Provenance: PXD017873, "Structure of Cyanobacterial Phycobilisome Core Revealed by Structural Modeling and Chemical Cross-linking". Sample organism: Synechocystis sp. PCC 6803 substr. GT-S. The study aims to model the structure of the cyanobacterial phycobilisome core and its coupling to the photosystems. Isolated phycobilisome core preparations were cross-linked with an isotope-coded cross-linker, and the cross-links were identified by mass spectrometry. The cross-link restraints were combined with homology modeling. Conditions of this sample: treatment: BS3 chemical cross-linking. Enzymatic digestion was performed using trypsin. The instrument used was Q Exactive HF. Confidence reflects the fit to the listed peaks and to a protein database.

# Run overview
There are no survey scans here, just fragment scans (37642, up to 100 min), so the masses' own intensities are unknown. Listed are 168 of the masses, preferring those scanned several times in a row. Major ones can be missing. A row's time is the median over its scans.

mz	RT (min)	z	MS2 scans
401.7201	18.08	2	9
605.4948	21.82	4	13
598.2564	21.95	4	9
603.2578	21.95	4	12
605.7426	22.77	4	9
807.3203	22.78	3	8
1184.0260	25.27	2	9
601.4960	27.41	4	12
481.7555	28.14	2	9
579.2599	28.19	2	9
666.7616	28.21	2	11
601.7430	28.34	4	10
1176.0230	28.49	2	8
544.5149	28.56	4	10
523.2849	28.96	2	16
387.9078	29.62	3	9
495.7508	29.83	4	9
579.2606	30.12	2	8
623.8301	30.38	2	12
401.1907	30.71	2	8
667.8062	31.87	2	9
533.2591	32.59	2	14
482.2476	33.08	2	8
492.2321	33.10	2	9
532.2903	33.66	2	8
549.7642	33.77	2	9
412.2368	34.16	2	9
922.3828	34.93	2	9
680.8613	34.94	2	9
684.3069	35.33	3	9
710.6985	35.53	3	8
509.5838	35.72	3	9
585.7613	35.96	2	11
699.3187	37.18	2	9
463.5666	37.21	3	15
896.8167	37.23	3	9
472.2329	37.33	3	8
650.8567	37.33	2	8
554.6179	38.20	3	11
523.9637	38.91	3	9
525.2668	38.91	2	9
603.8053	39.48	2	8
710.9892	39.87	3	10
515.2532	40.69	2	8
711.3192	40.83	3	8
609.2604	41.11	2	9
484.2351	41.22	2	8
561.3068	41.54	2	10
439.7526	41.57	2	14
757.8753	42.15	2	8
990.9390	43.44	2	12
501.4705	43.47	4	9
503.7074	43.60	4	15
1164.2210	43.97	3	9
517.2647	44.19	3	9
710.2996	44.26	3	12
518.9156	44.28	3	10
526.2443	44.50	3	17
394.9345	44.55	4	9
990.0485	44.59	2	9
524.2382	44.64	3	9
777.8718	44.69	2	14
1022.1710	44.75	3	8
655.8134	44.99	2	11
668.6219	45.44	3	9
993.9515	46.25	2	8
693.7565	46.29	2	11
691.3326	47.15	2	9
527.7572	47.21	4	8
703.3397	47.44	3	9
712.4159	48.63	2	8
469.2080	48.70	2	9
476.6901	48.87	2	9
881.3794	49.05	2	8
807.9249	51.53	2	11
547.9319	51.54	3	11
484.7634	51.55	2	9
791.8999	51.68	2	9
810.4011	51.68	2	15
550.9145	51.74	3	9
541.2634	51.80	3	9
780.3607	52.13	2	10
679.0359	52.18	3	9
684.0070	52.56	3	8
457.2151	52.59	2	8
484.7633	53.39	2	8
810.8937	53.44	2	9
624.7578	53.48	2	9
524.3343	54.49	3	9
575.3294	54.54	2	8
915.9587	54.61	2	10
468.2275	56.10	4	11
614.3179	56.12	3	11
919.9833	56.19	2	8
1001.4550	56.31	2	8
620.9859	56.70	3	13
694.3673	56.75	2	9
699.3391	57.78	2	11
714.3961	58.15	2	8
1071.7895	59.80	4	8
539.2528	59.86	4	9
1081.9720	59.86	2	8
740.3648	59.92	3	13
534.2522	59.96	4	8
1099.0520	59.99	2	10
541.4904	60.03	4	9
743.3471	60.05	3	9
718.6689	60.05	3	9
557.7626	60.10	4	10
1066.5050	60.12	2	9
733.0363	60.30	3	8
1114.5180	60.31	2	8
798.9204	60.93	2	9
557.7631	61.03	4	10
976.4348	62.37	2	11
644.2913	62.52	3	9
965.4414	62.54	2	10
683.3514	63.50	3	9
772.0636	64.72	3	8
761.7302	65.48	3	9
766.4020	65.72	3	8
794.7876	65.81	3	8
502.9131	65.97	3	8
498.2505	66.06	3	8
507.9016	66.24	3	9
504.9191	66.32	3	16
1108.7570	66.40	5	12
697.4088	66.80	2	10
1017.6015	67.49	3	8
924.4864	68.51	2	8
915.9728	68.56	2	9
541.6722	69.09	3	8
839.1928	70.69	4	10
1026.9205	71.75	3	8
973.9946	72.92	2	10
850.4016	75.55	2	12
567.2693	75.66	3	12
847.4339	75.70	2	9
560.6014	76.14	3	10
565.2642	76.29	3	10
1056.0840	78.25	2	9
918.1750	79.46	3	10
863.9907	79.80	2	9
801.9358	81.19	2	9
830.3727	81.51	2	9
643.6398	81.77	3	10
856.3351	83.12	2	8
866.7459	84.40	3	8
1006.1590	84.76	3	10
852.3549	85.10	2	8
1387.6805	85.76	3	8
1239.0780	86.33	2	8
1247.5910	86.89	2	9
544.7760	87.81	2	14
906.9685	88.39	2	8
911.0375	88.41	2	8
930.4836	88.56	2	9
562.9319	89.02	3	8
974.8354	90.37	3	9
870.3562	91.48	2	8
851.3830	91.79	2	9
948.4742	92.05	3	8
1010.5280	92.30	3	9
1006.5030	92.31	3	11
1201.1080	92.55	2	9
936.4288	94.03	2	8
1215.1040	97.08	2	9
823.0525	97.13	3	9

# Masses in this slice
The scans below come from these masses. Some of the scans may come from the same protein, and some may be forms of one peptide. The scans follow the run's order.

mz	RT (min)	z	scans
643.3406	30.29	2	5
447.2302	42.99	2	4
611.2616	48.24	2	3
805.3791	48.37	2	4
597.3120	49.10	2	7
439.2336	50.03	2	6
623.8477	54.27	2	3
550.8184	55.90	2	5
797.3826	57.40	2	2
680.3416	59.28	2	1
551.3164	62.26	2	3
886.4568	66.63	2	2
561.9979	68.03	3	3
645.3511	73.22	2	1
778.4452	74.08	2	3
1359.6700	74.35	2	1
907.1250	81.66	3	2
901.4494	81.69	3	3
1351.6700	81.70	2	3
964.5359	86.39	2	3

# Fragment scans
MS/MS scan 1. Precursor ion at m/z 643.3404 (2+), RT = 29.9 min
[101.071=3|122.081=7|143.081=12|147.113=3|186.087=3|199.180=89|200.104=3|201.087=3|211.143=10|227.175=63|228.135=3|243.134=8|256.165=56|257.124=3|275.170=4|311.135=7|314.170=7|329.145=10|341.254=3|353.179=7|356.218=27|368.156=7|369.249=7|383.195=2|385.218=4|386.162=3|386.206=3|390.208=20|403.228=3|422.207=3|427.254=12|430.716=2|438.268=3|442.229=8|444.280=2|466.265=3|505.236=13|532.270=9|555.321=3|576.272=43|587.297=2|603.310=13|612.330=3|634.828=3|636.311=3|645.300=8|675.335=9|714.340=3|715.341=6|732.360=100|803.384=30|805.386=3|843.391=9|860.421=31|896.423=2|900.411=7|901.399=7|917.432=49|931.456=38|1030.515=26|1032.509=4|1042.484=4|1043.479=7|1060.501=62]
Ions assigned: 147.113 = y1 +K, 275.170 = y2 +Q, 403.228 = y3 +Q, 532.270 = y4 +E, 603.310 = y5 +A, 803.384 = y7 +AE, 917.432 = y8 +N, 1030.515 = y9 +L, 143.081 = b2 +AA, 256.165 = b3 +I, 369.249 = b4 +L, 385.218 = y3-H2O, 386.206 = y3-NH3, 714.340 = y6-H2O, 900.411 = y8-NH3, 466.265 = b5-NH3, 341.254 = a4, 634.828 = precursor-NH3(2+), 311.135 = int AEQ-H2O, 329.145 = int AEQ, 101.071 = immonium Q
Peptide call: AAILNAEAEQQK
Est. probability: 0.99
Probable second peptide in the scan: IIEAQGVADSQR (2+, m/z 643.84): 227.175 = b2, 356.218 = b3, 390.208 = y3, 427.254 = b4, 505.236 = y4, 576.272 = y5, 612.330 = b6, 732.360 = y7, 860.421 = y8, 931.456 = y9, 1060.501 = y10

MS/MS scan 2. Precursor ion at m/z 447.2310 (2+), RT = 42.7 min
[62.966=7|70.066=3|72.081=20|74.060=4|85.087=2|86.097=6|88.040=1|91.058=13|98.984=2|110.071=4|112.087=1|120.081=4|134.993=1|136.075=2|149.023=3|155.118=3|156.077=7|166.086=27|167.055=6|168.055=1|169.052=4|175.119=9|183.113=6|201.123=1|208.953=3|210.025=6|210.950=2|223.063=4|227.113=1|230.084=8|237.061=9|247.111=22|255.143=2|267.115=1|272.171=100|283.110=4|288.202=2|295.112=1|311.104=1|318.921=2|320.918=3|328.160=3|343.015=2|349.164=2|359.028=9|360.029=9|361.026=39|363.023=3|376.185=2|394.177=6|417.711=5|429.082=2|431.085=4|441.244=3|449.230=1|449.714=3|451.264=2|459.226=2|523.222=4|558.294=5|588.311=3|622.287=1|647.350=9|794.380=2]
Ions assigned: 175.119 = y1 +R, 272.171 = y2 +P, 647.350 = y5 +FLD, 794.380 = y6 +M(ox), 247.111 = b2 +VM(ox), 394.177 = b3 +F, 622.287 = b5 +LD, 255.143 = y2-NH3, 183.113 = b2-CH4SO, 558.294 = b5-CH4SO, 267.115 = int M(ox)F-CO, 295.112 = int M(ox)F, 376.185 = int FLD, 523.222 = int M(ox)FLD, 70.066 = immonium P, 72.081 = immonium V, 86.097 = immonium L/I, 88.040 = immonium D, 112.087 = immonium R-NH3, 120.081 = immonium F
Peptide call: VM(ox)FLDPR
Est. probability: 0.99

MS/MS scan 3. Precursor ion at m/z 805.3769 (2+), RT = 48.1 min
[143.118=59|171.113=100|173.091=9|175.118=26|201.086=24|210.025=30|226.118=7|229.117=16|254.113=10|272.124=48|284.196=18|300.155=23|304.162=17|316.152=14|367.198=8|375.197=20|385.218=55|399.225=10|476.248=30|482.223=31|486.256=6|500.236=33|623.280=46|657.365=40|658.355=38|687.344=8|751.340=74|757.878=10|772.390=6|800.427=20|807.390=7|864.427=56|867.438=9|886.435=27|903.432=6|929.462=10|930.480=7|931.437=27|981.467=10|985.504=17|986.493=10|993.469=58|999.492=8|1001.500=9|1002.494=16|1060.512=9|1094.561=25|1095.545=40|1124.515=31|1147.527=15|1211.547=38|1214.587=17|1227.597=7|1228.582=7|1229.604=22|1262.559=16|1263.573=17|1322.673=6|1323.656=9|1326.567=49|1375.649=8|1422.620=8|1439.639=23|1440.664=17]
Ions assigned: 175.118 = y1 +R, 304.162 = y2 +E, 375.197 = y3 +A, 476.248 = y4 +T, 623.280 = y5 +M(ox), 751.340 = y6 +Q, 864.427 = y7 +L, 993.469 = y8 +E, 1124.515 = y9 +M, 1211.547 = y10 +S, 1326.567 = y11 +D, 1439.639 = y12 +L, 171.113 = b2 +AV, 284.196 = b3 +L, 399.225 = b4 +D, 486.256 = b5 +S, 687.344 = y6-CH4SO, 800.427 = y7-CH4SO, 1060.512 = y9-CH4SO, 1375.649 = y12-CH4SO, 1422.620 = y12-NH3, 143.118 = a2, 173.091 = int TA, 201.086 = int AE, 229.117 = int LD, 316.152 = int LDS
Peptide call: AVLDSMELQM(ox)TAER
Est. probability: 0.90

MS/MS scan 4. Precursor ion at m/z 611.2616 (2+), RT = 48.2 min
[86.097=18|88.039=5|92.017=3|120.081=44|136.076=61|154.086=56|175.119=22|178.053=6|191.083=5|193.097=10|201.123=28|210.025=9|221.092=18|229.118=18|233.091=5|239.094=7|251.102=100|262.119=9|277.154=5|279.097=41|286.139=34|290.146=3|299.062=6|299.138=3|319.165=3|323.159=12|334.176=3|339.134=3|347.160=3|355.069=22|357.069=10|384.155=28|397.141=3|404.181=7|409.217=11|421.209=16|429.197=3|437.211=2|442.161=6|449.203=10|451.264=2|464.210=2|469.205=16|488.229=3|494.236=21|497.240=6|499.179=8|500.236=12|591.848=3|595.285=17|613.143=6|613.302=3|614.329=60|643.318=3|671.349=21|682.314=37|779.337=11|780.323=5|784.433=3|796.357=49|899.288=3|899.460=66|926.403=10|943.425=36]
Ions assigned: 175.119 = y1 +R, 290.146 = y2 +D, 437.211 = y3 +F, 494.236 = y4 +G, 595.285 = y5 +T, 682.314 = y6 +S, 796.357 = y7 +N, 943.425 = y8 +F, 279.097 = b2 +DY, 779.337 = y7-NH3, 926.403 = y8-NH3, 88.039 = a1, 251.102 = a2, 262.119 = int FN, 120.081 = immonium F, 136.076 = immonium Y
Peptide call: DYFNSTGFDR
Est. probability: 0.99

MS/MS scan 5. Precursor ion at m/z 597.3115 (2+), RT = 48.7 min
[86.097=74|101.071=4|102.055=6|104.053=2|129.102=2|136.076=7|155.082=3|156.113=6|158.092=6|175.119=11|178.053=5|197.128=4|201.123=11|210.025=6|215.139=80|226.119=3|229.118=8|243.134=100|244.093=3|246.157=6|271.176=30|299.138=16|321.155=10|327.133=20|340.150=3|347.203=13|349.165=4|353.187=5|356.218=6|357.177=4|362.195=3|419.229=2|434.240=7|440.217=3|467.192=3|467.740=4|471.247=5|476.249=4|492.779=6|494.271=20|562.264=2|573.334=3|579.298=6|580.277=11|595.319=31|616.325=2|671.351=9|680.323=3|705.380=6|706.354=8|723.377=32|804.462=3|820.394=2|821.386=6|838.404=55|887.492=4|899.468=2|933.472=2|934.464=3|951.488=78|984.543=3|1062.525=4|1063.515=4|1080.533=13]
Ions assigned: 175.119 = y1 +R, 246.157 = y2 +A, 347.203 = y3 +T, 494.271 = y4 +F, 595.319 = y5 +T, 723.377 = y6 +Q, 362.195 = y6(2+), 838.404 = y7 +D, 951.488 = y8 +L, 476.249 = y8(2+), 1080.533 = y9 +E, 243.134 = b2 +LE, 356.218 = b3 +L, 471.247 = b4 +D, 158.092 = y1-NH3, 706.354 = y6-NH3, 353.187 = y6-H2O(2+), 820.394 = y7-H2O, 933.472 = y8-H2O, 934.464 = y8-NH3, 467.740 = y8-NH3(2+), 1062.525 = y9-H2O, 215.139 = a2, 201.123 = int LD-CO, 229.118 = int LD, 244.093 = int DQ, 357.177 = int LDQ, 86.097 = immonium L/I, 101.071 = immonium Q, 102.055 = immonium E
Peptide call: LELDQTFTAR
Est. probability: 0.99

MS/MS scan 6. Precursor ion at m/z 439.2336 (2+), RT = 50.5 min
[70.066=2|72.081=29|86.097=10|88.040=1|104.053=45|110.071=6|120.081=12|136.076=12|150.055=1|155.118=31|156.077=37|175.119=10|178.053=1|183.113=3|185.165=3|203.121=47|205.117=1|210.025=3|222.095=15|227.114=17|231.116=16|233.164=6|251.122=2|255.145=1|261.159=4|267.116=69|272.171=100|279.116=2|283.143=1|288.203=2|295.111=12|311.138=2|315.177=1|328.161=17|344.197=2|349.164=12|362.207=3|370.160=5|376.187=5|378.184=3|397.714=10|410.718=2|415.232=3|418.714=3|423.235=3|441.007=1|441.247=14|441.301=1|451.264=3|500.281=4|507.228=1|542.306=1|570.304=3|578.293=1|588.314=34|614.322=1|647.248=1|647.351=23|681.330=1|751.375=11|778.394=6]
Against scan 2, the neutral mass is about 15.99 Da lighter. Shared peaks include scan 2's y1, y2 and y5. Moved by the same mass: that scan's b2 to 231.116, b3 to 378.184, y6 to 778.394.
Ions assigned: 175.119 = y1 +R, 272.171 = y2 +P, 500.281 = y4 +LD, 647.351 = y5 +F, 778.394 = y6 +M, 231.116 = b2 +VM, 378.184 = b3 +F, 255.145 = y2-NH3, 315.177 = y5-H2O(2+), 203.121 = a2, 233.164 = int FL-CO, 251.122 = int MF-CO, 261.159 = int FL, 279.116 = int MF, 376.187 = int FLD, 507.228 = int MFLD, 70.066 = immonium P, 72.081 = immonium V, 86.097 = immonium L/I, 88.040 = immonium D, 104.053 = immonium M, 120.081 = immonium F
Peptide call: VMFLDPR
Est. probability: 0.98

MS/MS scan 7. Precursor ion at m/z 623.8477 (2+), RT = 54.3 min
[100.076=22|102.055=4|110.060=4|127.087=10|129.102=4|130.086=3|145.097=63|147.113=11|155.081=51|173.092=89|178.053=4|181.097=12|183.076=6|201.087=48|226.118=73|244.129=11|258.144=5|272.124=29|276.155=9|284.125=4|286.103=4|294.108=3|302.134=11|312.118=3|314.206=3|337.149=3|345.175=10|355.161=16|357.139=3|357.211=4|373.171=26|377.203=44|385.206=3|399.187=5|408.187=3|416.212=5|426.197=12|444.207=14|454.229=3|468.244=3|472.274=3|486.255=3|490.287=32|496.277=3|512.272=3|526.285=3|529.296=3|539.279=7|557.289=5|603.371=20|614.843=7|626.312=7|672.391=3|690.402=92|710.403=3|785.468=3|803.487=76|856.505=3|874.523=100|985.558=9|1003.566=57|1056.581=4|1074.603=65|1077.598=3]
Ions assigned: 147.113 = y1 +K, 276.155 = y2 +E, 377.203 = y3 +T, 490.287 = y4 +L, 603.371 = y5 +I, 690.402 = y6 +S, 803.487 = y7 +L, 874.523 = y8 +A, 1003.566 = y9 +E, 1074.603 = y10 +A, 173.092 = b2 +AT, 244.129 = b3 +A, 373.171 = b4 +E, 444.207 = b5 +A, 557.289 = b6 +L, 129.102 = y1-H2O, 130.086 = y1-NH3, 258.144 = y2-H2O, 472.274 = y4-H2O, 672.391 = y6-H2O, 856.505 = y8-H2O, 985.558 = y9-H2O, 529.296 = y10-NH3(2+), 155.081 = b2-H2O, 226.118 = b3-H2O, 355.161 = b4-H2O, 426.197 = b5-H2O, 539.279 = b6-H2O, 626.312 = b7-H2O, 145.097 = a2, 345.175 = a4, 416.212 = a5, 614.843 = precursor-H2O(2+), 183.076 = int AE-H2O, 201.087 = int AE, 272.124 = int AEA, 284.125 = int TAE-H2O, 302.134 = int TAE, 314.206 = int LSI, 385.206 = int AEAL, 102.055 = immonium E
Peptide call: ATAEALSILTEK
Est. probability: 0.99

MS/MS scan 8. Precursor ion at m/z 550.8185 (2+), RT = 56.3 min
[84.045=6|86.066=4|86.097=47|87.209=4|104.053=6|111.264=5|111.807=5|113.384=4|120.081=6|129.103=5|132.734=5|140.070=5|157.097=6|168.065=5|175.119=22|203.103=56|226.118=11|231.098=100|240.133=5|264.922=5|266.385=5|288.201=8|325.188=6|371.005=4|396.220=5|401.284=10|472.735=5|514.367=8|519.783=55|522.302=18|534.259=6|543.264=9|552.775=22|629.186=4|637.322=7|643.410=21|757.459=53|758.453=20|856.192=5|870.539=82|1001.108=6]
Ions assigned: 175.119 = y1 +R, 288.201 = y2 +L, 401.284 = y3 +L, 514.367 = y4 +L, 643.410 = y5 +E, 757.459 = y6 +N, 870.539 = y7 +I, 231.098 = b2 +TE, 203.103 = a2, 84.045 = immonium E-H2O, 86.097 = immonium L/I
Peptide call: TEINELLLR
Est. probability: 0.99

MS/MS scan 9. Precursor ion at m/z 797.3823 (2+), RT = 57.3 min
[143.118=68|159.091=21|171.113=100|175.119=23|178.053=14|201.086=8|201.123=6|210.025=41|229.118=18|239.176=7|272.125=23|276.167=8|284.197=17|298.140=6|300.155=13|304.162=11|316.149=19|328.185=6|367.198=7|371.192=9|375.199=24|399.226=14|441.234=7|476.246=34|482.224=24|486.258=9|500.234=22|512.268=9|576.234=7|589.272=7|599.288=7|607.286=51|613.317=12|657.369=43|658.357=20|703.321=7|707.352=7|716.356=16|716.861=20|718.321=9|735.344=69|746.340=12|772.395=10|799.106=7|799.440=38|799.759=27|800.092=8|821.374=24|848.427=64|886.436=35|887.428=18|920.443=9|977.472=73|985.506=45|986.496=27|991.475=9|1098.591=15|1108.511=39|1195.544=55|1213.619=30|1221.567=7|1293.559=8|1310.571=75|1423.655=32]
Against scan 3, this peptide measures about 15.99 Da lighter. Shared peaks include scan 3's b2, b3, b4, b5, y1, y2, y3 and y4. Shifted by that mass: that scan's y5 to 607.286, y6 to 735.344, y7 to 848.427, y8 to 977.472, y9 to 1108.511.
Ions assigned: 175.119 = y1 +R, 304.162 = y2 +E, 375.199 = y3 +A, 476.246 = y4 +T, 607.286 = y5 +M, 735.344 = y6 +Q, 848.427 = y7 +L, 977.472 = y8 +E, 1108.511 = y9 +M, 1195.544 = y10 +S, 1310.571 = y11 +D, 1423.655 = y12 +L, 171.113 = b2 +AV, 284.197 = b3 +L, 399.226 = b4 +D, 486.258 = b5 +S, 746.340 = b7 +ME, 589.272 = y5-H2O, 718.321 = y6-NH3, 703.321 = y12-H2O(2+), 599.288 = b6-H2O, 143.118 = a2, 201.086 = int AE, 201.123 = int LD-CO, 229.118 = int LD, 298.140 = int LDS-H2O, 316.149 = int LDS, 328.185 = int VLD, 371.192 = int ELQ
Peptide call: AVLDSMELQMTAER
Est. probability: 0.99

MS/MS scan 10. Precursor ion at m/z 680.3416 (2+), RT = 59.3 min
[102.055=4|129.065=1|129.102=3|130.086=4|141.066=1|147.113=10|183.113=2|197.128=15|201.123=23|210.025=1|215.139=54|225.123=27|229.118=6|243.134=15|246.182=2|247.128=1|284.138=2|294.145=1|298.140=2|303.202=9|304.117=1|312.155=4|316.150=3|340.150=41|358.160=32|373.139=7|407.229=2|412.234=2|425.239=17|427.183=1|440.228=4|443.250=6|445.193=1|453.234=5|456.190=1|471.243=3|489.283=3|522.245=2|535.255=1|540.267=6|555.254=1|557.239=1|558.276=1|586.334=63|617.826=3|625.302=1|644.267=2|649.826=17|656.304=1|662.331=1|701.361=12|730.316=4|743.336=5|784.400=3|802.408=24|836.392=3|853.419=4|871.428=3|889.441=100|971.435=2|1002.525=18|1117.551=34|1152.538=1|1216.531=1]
Ions assigned: 147.113 = y1 +K, 246.182 = y2 +V, 303.202 = y3 +G, 489.283 = y4 +W, 586.334 = y5 +P, 701.361 = y6 +D, 802.408 = y7 +T, 889.441 = y8 +S, 1002.525 = y9 +I, 1117.551 = y10 +D, 243.134 = b2 +EL, 358.160 = b3 +D, 471.243 = b4 +I, 558.276 = b5 +S, 129.102 = y1-H2O, 130.086 = y1-NH3, 784.400 = y7-H2O, 871.428 = y8-H2O, 225.123 = b2-H2O, 340.150 = b3-H2O, 453.234 = b4-H2O, 540.267 = b5-H2O, 102.055 = a1, 215.139 = a2, 443.250 = a4, 183.113 = int IS-H2O, 201.123 = int IS, 229.118 = int LD, 284.138 = int PW, 298.140 = int DIS-H2O, 316.150 = int DIS, 440.228 = int PWGV, 456.190 = int DPWG
Peptide call: ELDISTDPWGVK
Est. probability: 0.99

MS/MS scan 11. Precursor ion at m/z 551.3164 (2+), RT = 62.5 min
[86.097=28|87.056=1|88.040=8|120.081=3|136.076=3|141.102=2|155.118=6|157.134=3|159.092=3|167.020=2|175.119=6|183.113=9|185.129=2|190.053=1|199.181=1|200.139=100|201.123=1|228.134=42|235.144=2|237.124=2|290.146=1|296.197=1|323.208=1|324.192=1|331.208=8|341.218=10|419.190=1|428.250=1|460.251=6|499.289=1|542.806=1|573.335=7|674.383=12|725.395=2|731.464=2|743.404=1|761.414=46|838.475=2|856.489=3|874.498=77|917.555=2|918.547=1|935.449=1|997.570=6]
Ions assigned: 175.119 = y1 +R, 331.208 = y3 +GV, 460.251 = y4 +E, 573.335 = y5 +L, 674.383 = y6 +T, 761.414 = y7 +S, 874.498 = y8 +L, 228.134 = b2 +NI, 341.218 = b3 +L, 428.250 = b4 +S, 743.404 = y7-H2O, 856.489 = y8-H2O, 323.208 = b3-H2O, 324.192 = b3-NH3, 87.056 = a1, 200.139 = a2, 542.806 = precursor-NH3(2+), 183.113 = int LS-H2O, 201.123 = int LS, 86.097 = immonium L/I
Peptide call: NILSTLEGVR
Est. probability: 0.99

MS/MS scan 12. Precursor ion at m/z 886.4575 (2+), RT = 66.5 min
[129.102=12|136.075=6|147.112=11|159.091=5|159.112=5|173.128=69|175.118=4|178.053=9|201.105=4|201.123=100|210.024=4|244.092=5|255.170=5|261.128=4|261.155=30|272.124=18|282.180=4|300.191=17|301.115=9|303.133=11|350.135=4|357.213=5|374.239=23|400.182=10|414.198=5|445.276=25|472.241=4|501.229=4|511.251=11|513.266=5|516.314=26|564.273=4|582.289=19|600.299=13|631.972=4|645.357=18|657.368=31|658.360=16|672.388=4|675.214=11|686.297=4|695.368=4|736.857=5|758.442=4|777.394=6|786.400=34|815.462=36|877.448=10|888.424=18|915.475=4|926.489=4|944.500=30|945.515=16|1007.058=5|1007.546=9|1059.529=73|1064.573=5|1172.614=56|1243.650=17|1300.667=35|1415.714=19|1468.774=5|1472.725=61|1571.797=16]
Ions assigned: 147.112 = y1 +K, 261.155 = y2 +N, 374.239 = y3 +L, 445.276 = y4 +A, 516.314 = y5 +A, 645.357 = y6 +E, 758.442 = y7 +L, 815.462 = y8 +G, 944.500 = y9 +E, 1059.529 = y10 +D, 1172.614 = y11 +L, 1243.650 = y12 +A, 1300.667 = y13 +G, 1415.714 = y14 +D, 1472.725 = y15 +G, 736.857 = y15(2+), 1571.797 = y16 +V, 786.400 = y16(2+), 201.123 = b2 +SI, 300.191 = b3 +V, 357.213 = b4 +G, 472.241 = b5 +D, 600.299 = b7 +GA, 129.102 = y1-H2O, 926.489 = y9-H2O, 777.394 = y16-H2O(2+), 282.180 = b3-H2O, 511.251 = b6-H2O, 582.289 = b7-H2O, 695.368 = b8-H2O, 173.128 = a2, 877.448 = precursor-H2O(2+), 244.092 = int DGA, 272.124 = int VGD, 301.115 = int GDGA
Peptide call: SIVGDGALDEGLEAALNK
Est. probability: 0.99

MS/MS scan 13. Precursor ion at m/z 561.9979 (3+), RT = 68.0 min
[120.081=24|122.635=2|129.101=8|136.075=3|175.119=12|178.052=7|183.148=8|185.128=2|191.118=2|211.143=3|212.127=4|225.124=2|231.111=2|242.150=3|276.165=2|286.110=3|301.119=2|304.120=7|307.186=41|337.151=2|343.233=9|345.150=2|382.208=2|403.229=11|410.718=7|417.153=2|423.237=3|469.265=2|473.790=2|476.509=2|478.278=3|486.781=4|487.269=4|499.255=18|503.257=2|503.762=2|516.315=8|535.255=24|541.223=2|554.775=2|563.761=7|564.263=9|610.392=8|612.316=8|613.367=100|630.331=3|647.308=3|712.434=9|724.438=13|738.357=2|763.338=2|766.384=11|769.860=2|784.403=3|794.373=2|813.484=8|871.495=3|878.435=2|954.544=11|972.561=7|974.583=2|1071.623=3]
Ions assigned: 175.119 = y1 +R, 403.229 = y3 +LD, 516.315 = y4 +I, 613.367 = y5 +P, 307.186 = y5(2+), 712.434 = y6 +V, 813.484 = y7 +T, 343.233 = b3 +KLT, 610.392 = b6 +PGL, 724.438 = b7 +N, 871.495 = b8 +F, 972.561 = b9 +T, 486.781 = b9(2+), 1071.623 = b10 +V, 954.544 = b9-H2O, 183.148 = int PI-CO, 211.143 = int PI, 382.208 = int PGLN, 120.081 = immonium F
Peptide call: KLTPGLNFTVPILDR
Est. probability: 0.99

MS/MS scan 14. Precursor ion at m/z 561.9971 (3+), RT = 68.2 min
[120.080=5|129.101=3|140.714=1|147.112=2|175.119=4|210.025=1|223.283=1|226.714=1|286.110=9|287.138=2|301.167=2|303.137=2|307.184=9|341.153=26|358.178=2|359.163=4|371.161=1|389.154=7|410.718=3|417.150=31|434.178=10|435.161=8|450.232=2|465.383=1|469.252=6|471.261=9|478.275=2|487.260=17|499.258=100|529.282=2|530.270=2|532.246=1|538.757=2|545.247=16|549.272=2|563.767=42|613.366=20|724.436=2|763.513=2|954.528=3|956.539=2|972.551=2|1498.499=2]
Same precursor as scan 13 and at about the same time. Shared peaks include that scan's b7, b9, y1, y5 and y5(2+).
Ions assigned: 175.119 = y1 +R, 613.366 = y5, 307.184 = y5(2+), 724.436 = b7, 972.551 = b9 +FT, 529.282 = y9-NH3(2+), 120.080 = immonium F
Peptide call: KLTPGLNFTVPILDR
Est. probability: 0.90

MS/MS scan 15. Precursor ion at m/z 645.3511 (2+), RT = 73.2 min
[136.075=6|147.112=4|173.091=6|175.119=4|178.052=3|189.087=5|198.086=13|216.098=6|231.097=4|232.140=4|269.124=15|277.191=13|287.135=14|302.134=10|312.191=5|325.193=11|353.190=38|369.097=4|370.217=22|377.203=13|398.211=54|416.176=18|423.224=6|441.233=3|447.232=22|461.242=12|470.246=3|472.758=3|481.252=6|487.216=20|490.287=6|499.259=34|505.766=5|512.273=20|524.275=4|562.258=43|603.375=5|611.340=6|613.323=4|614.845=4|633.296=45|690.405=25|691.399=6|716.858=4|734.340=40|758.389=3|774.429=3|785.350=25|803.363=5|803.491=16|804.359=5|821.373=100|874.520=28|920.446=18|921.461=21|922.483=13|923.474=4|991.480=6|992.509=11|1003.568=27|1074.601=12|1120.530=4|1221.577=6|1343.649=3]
Compared with scan 7, this peptide measures about 43.01 Da heavier. Recurring here: scan 7's y3, y4, y5, y6, y7, y8, y9 and y10. Moved by the same mass: scan 7's b2 to 216.098, b3 to 287.135, b4 to 416.176, b5 to 487.216.
Ions assigned: 147.112 = y1 +K, 377.203 = y3 +TE, 490.287 = y4 +L, 603.375 = y5 +I, 690.405 = y6 +S, 803.491 = y7 +L, 874.520 = y8 +A, 1003.568 = y9 +E, 1074.601 = y10 +A, 216.098 = b2 +(carb)-AT, 287.135 = b3 +A, 416.176 = b4 +E, 487.216 = b5 +A, 198.086 = b2-H2O, 269.124 = b3-H2O, 302.134 = int TAE
Peptide call: (carb)-ATAEALSILTEK
Est. probability: 0.85
Close rivals: something unlisted, 0.15

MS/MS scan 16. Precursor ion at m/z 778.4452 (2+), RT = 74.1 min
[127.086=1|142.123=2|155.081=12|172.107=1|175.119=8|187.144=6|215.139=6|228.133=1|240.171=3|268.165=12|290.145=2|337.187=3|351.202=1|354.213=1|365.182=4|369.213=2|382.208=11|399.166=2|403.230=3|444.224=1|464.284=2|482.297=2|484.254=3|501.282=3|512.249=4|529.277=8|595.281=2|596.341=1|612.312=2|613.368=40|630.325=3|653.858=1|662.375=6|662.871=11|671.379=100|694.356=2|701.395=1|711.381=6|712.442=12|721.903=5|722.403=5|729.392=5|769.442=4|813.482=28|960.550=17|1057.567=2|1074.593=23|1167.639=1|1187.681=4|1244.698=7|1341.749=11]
Relative to scan 14, the neutral mass is about 128.09 Da lighter. Recurring here: that scan's y1 and y5. Moved by the same mass: scan 14's b7 to 596.341 (b6 here).
Ions assigned: 175.119 = y1 +R, 290.145 = y2 +D, 403.230 = y3 +L, 613.368 = y5 +PI, 813.482 = y7 +TV, 960.550 = y8 +F, 1074.593 = y9 +N, 1187.681 = y10 +L, 1244.698 = y11 +G, 1341.749 = y12 +P, 671.379 = y12(2+), 721.903 = y13(2+) +T, 215.139 = b2 +LT, 369.213 = b4 +PG, 482.297 = b5 +L, 596.341 = b6 +N, 1057.567 = y9-NH3, 662.375 = y12-H2O(2+), 662.871 = y12-NH3(2+), 351.202 = b4-H2O, 464.284 = b5-H2O, 187.144 = a2, 769.442 = precursor-H2O(2+), 127.086 = int PG-CO, 155.081 = int PG, 228.133 = int LN, 268.165 = int PGL, 382.208 = int PGLN, 529.277 = int PGLNF, 630.325 = int PGLNFT, 722.403 = y13(2+) 13C
Peptide call: LTPGLNFTVPILDR
Est. probability: 0.99

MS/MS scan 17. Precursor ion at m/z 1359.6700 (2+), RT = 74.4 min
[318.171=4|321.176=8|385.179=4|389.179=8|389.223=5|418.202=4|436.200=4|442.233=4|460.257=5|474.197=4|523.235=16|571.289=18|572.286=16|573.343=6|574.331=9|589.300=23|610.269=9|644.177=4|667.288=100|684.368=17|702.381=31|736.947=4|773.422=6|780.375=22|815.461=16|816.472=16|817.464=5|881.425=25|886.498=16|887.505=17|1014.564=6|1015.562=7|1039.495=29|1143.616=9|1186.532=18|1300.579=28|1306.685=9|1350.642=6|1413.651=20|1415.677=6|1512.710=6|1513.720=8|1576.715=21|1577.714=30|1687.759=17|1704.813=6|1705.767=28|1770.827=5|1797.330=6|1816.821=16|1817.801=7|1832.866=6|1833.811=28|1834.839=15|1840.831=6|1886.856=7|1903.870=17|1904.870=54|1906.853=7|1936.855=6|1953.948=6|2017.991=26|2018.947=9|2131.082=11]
Ions assigned: 321.176 = y3 +SSK, 436.200 = y4 +D, 523.235 = y5 +S, 610.269 = y6 +S, 667.288 = y7 +G, 780.375 = y8 +I, 881.425 = y9 +T, 1039.495 = y11 +GT, 1186.532 = y12 +M(ox), 1300.579 = y13 +N, 1413.651 = y14 +L, 1576.715 = y15 +Y, 1832.866 = y17 +QQ, 1903.870 = y18 +A, 442.233 = b4, 589.300 = b5 +F, 702.381 = b6 +L, 815.461 = b7 +L, 886.498 = b8 +A, 1014.564 = b9 +Q, 1512.710 = y15-CH4SO, 1687.759 = y16-NH3, 1886.856 = y18-NH3, 571.289 = b5-H2O, 684.368 = b6-H2O, 1350.642 = precursor-H2O(2+), 460.257 = int ALQF, 887.505 = b8 13C, 1513.720 = y15-CH4SO 13C, 1577.714 = y15 13C
Peptide call: EALQFLLAQQYLNM(ox)GTTIGSSDSSK
Est. probability: 0.99

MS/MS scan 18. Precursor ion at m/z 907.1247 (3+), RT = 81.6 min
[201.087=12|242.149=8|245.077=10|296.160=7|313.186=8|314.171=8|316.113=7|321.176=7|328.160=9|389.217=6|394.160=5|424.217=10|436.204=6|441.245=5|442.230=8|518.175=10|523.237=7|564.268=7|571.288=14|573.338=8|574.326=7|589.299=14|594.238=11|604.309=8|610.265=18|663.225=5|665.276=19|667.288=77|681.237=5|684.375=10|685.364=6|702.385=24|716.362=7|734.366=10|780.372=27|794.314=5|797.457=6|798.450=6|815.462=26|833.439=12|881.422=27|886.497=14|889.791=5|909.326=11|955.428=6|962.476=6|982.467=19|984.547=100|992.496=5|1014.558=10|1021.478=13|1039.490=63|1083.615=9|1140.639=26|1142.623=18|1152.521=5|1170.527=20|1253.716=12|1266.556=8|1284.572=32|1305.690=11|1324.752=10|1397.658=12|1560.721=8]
Ions assigned: 321.176 = y3 +SSK, 436.204 = y4 +D, 523.237 = y5 +S, 610.265 = y6 +S, 667.288 = y7 +G, 780.372 = y8 +I, 881.422 = y9 +T, 982.467 = y10 +T, 1039.490 = y11 +G, 201.087 = b2 +EA, 314.171 = b3 +L, 442.230 = b4 +Q, 589.299 = b5 +F, 702.385 = b6 +L, 815.462 = b7 +L, 886.497 = b8 +A, 1014.558 = b9 +Q, 1142.623 = b10 +Q, 1305.690 = b11 +Y, 1021.478 = y11-H2O, 296.160 = b3-H2O, 424.217 = b4-H2O, 571.288 = b5-H2O, 684.375 = b6-H2O, 685.364 = b6-NH3, 797.457 = b7-H2O, 798.450 = b7-NH3, 242.149 = int LQ, 313.186 = int ALQ, 328.160 = int AQQ, 389.217 = int LQF, 441.245 = int LAQQ
Peptide call: EALQFLLAQQYLNM(ox)GTTIGSSDSSK as its M+1 isotope
Est. probability: 0.85
Close rivals: something unlisted, 0.15

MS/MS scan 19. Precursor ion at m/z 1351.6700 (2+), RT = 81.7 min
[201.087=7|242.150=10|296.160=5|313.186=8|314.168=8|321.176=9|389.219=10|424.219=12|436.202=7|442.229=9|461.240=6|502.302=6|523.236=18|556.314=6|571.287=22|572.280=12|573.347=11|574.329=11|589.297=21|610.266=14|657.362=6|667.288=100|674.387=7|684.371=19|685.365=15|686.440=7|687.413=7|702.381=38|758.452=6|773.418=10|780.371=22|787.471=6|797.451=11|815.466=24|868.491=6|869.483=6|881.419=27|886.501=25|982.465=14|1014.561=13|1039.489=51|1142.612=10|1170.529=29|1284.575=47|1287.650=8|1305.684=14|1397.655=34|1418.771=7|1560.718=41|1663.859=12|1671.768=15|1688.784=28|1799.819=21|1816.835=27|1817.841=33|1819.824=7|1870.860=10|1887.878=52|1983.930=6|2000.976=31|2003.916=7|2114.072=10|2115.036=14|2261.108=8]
Against scan 17, this peptide measures about 16.00 Da lighter. Recurring here: scan 17's y3, y4, y5, y6, y7, y8, y9 and y11. Moved by the same mass: that scan's y12 to 1170.529, y13 to 1284.575, y14 to 1397.655, y15 to 1560.718, y17 to 1816.835.
Ions assigned: 321.176 = y3 +SSK, 436.202 = y4 +D, 523.236 = y5 +S, 610.266 = y6 +S, 667.288 = y7 +G, 780.371 = y8 +I, 881.419 = y9 +T, 982.465 = y10 +T, 1039.489 = y11 +G, 1170.529 = y12 +M, 1284.575 = y13 +N, 1397.655 = y14 +L, 1560.718 = y15 +Y, 1688.784 = y16 +Q, 1816.835 = y17 +Q, 1887.878 = y18 +A, 2261.108 = y21 +FLL, 201.087 = b2 +EA, 314.168 = b3 +L, 442.229 = b4 +Q, 589.297 = b5 +F, 702.381 = b6 +L, 815.466 = b7 +L, 886.501 = b8 +A, 1014.561 = b9 +Q, 1142.612 = b10 +Q, 1305.684 = b11 +Y, 1418.771 = b12 +L, 1663.859 = b14 +NM, 1799.819 = y17-NH3, 1870.860 = y18-NH3, 1983.930 = y19-NH3, 296.160 = b3-H2O, 424.219 = b4-H2O, 571.287 = b5-H2O, 684.371 = b6-H2O, 797.451 = b7-H2O, 868.491 = b8-H2O, 869.483 = b8-NH3, 674.387 = a6, 787.471 = a7, 242.150 = int LQ, 313.186 = int ALQ, 389.219 = int LQF, 502.302 = int LQFL, 1817.841 = y17 13C
Peptide call: EALQFLLAQQYLNMGTTIGSSDSSK
Est. probability: 0.99

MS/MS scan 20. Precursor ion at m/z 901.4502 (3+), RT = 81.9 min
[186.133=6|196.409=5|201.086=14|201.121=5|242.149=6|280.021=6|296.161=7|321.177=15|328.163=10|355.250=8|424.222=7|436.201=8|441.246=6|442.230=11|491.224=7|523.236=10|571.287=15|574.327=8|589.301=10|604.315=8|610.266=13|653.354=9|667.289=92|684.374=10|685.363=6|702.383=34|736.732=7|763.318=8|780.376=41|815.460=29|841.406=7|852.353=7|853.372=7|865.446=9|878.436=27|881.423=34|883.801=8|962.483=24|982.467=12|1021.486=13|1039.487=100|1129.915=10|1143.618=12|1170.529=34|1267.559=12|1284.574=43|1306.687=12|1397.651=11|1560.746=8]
Same neutral mass as scan 19, in a different charge state and at about the same time. Shared peaks include that scan's y8, y9, y10, y11, y12, y13, y14 and y15.
Ions assigned: 321.177 = y3 +SSK, 436.201 = y4 +D, 523.236 = y5 +S, 610.266 = y6 +S, 667.289 = y7 +G, 780.376 = y8 +I, 881.423 = y9 +T, 982.467 = y10 +T, 1039.487 = y11 +G, 1170.529 = y12 +M, 1284.574 = y13 +N, 1397.651 = y14 +L, 1560.746 = y15 +Y, 201.086 = b2 +EA, 442.230 = b4 +LQ, 589.301 = b5 +F, 702.383 = b6 +L, 815.460 = b7 +L, 1021.486 = y11-H2O, 1267.559 = y13-NH3, 296.161 = b3-H2O, 424.222 = b4-H2O, 571.287 = b5-H2O, 684.374 = b6-H2O, 685.363 = b6-NH3, 242.149 = int LQ, 328.163 = int AQQ, 441.246 = int LAQQ, 491.224 = int AQQY
Peptide call: EALQFLLAQQYLNMGTTIGSSDSSK
Est. probability: 0.99

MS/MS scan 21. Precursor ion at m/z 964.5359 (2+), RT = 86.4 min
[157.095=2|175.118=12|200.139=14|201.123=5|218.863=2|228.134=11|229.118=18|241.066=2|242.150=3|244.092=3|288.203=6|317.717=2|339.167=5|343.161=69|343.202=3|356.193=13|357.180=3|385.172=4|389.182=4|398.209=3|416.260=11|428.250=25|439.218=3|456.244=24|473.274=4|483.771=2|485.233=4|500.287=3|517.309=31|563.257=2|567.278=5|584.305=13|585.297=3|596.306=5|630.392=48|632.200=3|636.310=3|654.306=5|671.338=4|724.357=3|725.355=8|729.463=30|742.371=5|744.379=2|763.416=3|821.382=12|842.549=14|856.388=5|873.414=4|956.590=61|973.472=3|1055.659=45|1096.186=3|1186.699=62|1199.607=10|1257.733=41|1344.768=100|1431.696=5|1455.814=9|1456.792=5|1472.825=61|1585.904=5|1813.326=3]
Ions assigned: 175.118 = y1 +R, 288.203 = y2 +I, 416.260 = y3 +Q, 517.309 = y4 +T, 630.392 = y5 +L, 729.463 = y6 +V, 842.549 = y7 +L, 956.590 = y8 +N, 1055.659 = y9 +V, 1186.699 = y10 +M, 1257.733 = y11 +A, 1344.768 = y12 +S, 1472.825 = y13 +Q, 1585.904 = y14 +L, 229.118 = b2 +VE, 343.161 = b3 +N, 456.244 = b4 +L, 584.305 = b5 +Q, 671.338 = b6 +S, 742.371 = b7 +A, 873.414 = b8 +M, 1199.607 = b11 +VNL, 500.287 = y4-NH3, 439.218 = b4-NH3, 567.278 = b5-NH3, 654.306 = b6-NH3, 724.357 = b7-H2O, 856.388 = b8-NH3, 201.123 = a2, 428.250 = a4, 200.139 = int NL-CO, 228.134 = int NL, 242.150 = int LQ, 244.092 = int EN, 356.193 = int NLQ, 485.233 = int ENLQ
Peptide call: VENLQSAMVNLVLTQIR
Est. probability: 0.99

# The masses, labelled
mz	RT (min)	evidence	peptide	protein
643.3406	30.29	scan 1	AAILNAEAEQQK	slr1128
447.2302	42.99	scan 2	VM(ox)FLDPR	slr1128
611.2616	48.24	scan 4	DYFNSTGFDR	chlM
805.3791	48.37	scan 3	AVLDSMELQM(ox)TAER	slr1128
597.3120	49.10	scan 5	LELDQTFTAR	slr1128
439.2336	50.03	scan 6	VMFLDPR	slr1128
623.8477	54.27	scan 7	ATAEALSILTEK	slr1128
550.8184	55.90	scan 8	TEINELLLR	slr1128
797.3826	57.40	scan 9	AVLDSMELQMTAER	slr1128
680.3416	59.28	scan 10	ELDISTDPWGVK	slr1128
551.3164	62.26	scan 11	NILSTLEGVR	slr1128
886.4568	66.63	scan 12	SIVGDGALDEGLEAALNK	slr1128
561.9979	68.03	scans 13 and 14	KLTPGLNFTVPILDR	slr1128
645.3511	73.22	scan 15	(carb)-ATAEALSILTEK	slr1128
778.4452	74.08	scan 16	LTPGLNFTVPILDR	slr1128
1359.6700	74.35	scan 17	EALQFLLAQQYLNM(ox)GTTIGSSDSSK	slr1128
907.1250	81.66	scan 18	EALQFLLAQQYLNM(ox)GTTIGSSDSSK as its M+1 isotope	slr1128
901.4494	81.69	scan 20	EALQFLLAQQYLNMGTTIGSSDSSK	slr1128
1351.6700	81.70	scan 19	EALQFLLAQQYLNMGTTIGSSDSSK	slr1128
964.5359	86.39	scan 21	VENLQSAMVNLVLTQIR	slr1128

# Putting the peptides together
- Scans 1, 2, 3, 5, 6, 7, 8, 9, 10, 11, 12, 13, 14, 15, 16, 17, 18, 19, 20 and 21: 13 peptides of Uncharacterized protein slr1128 (slr1128, P72655). These scans cover residues 40-54, 101-117, 123-153, 167-180, 217-228, 235-246 and 255-314 of its 321 residues.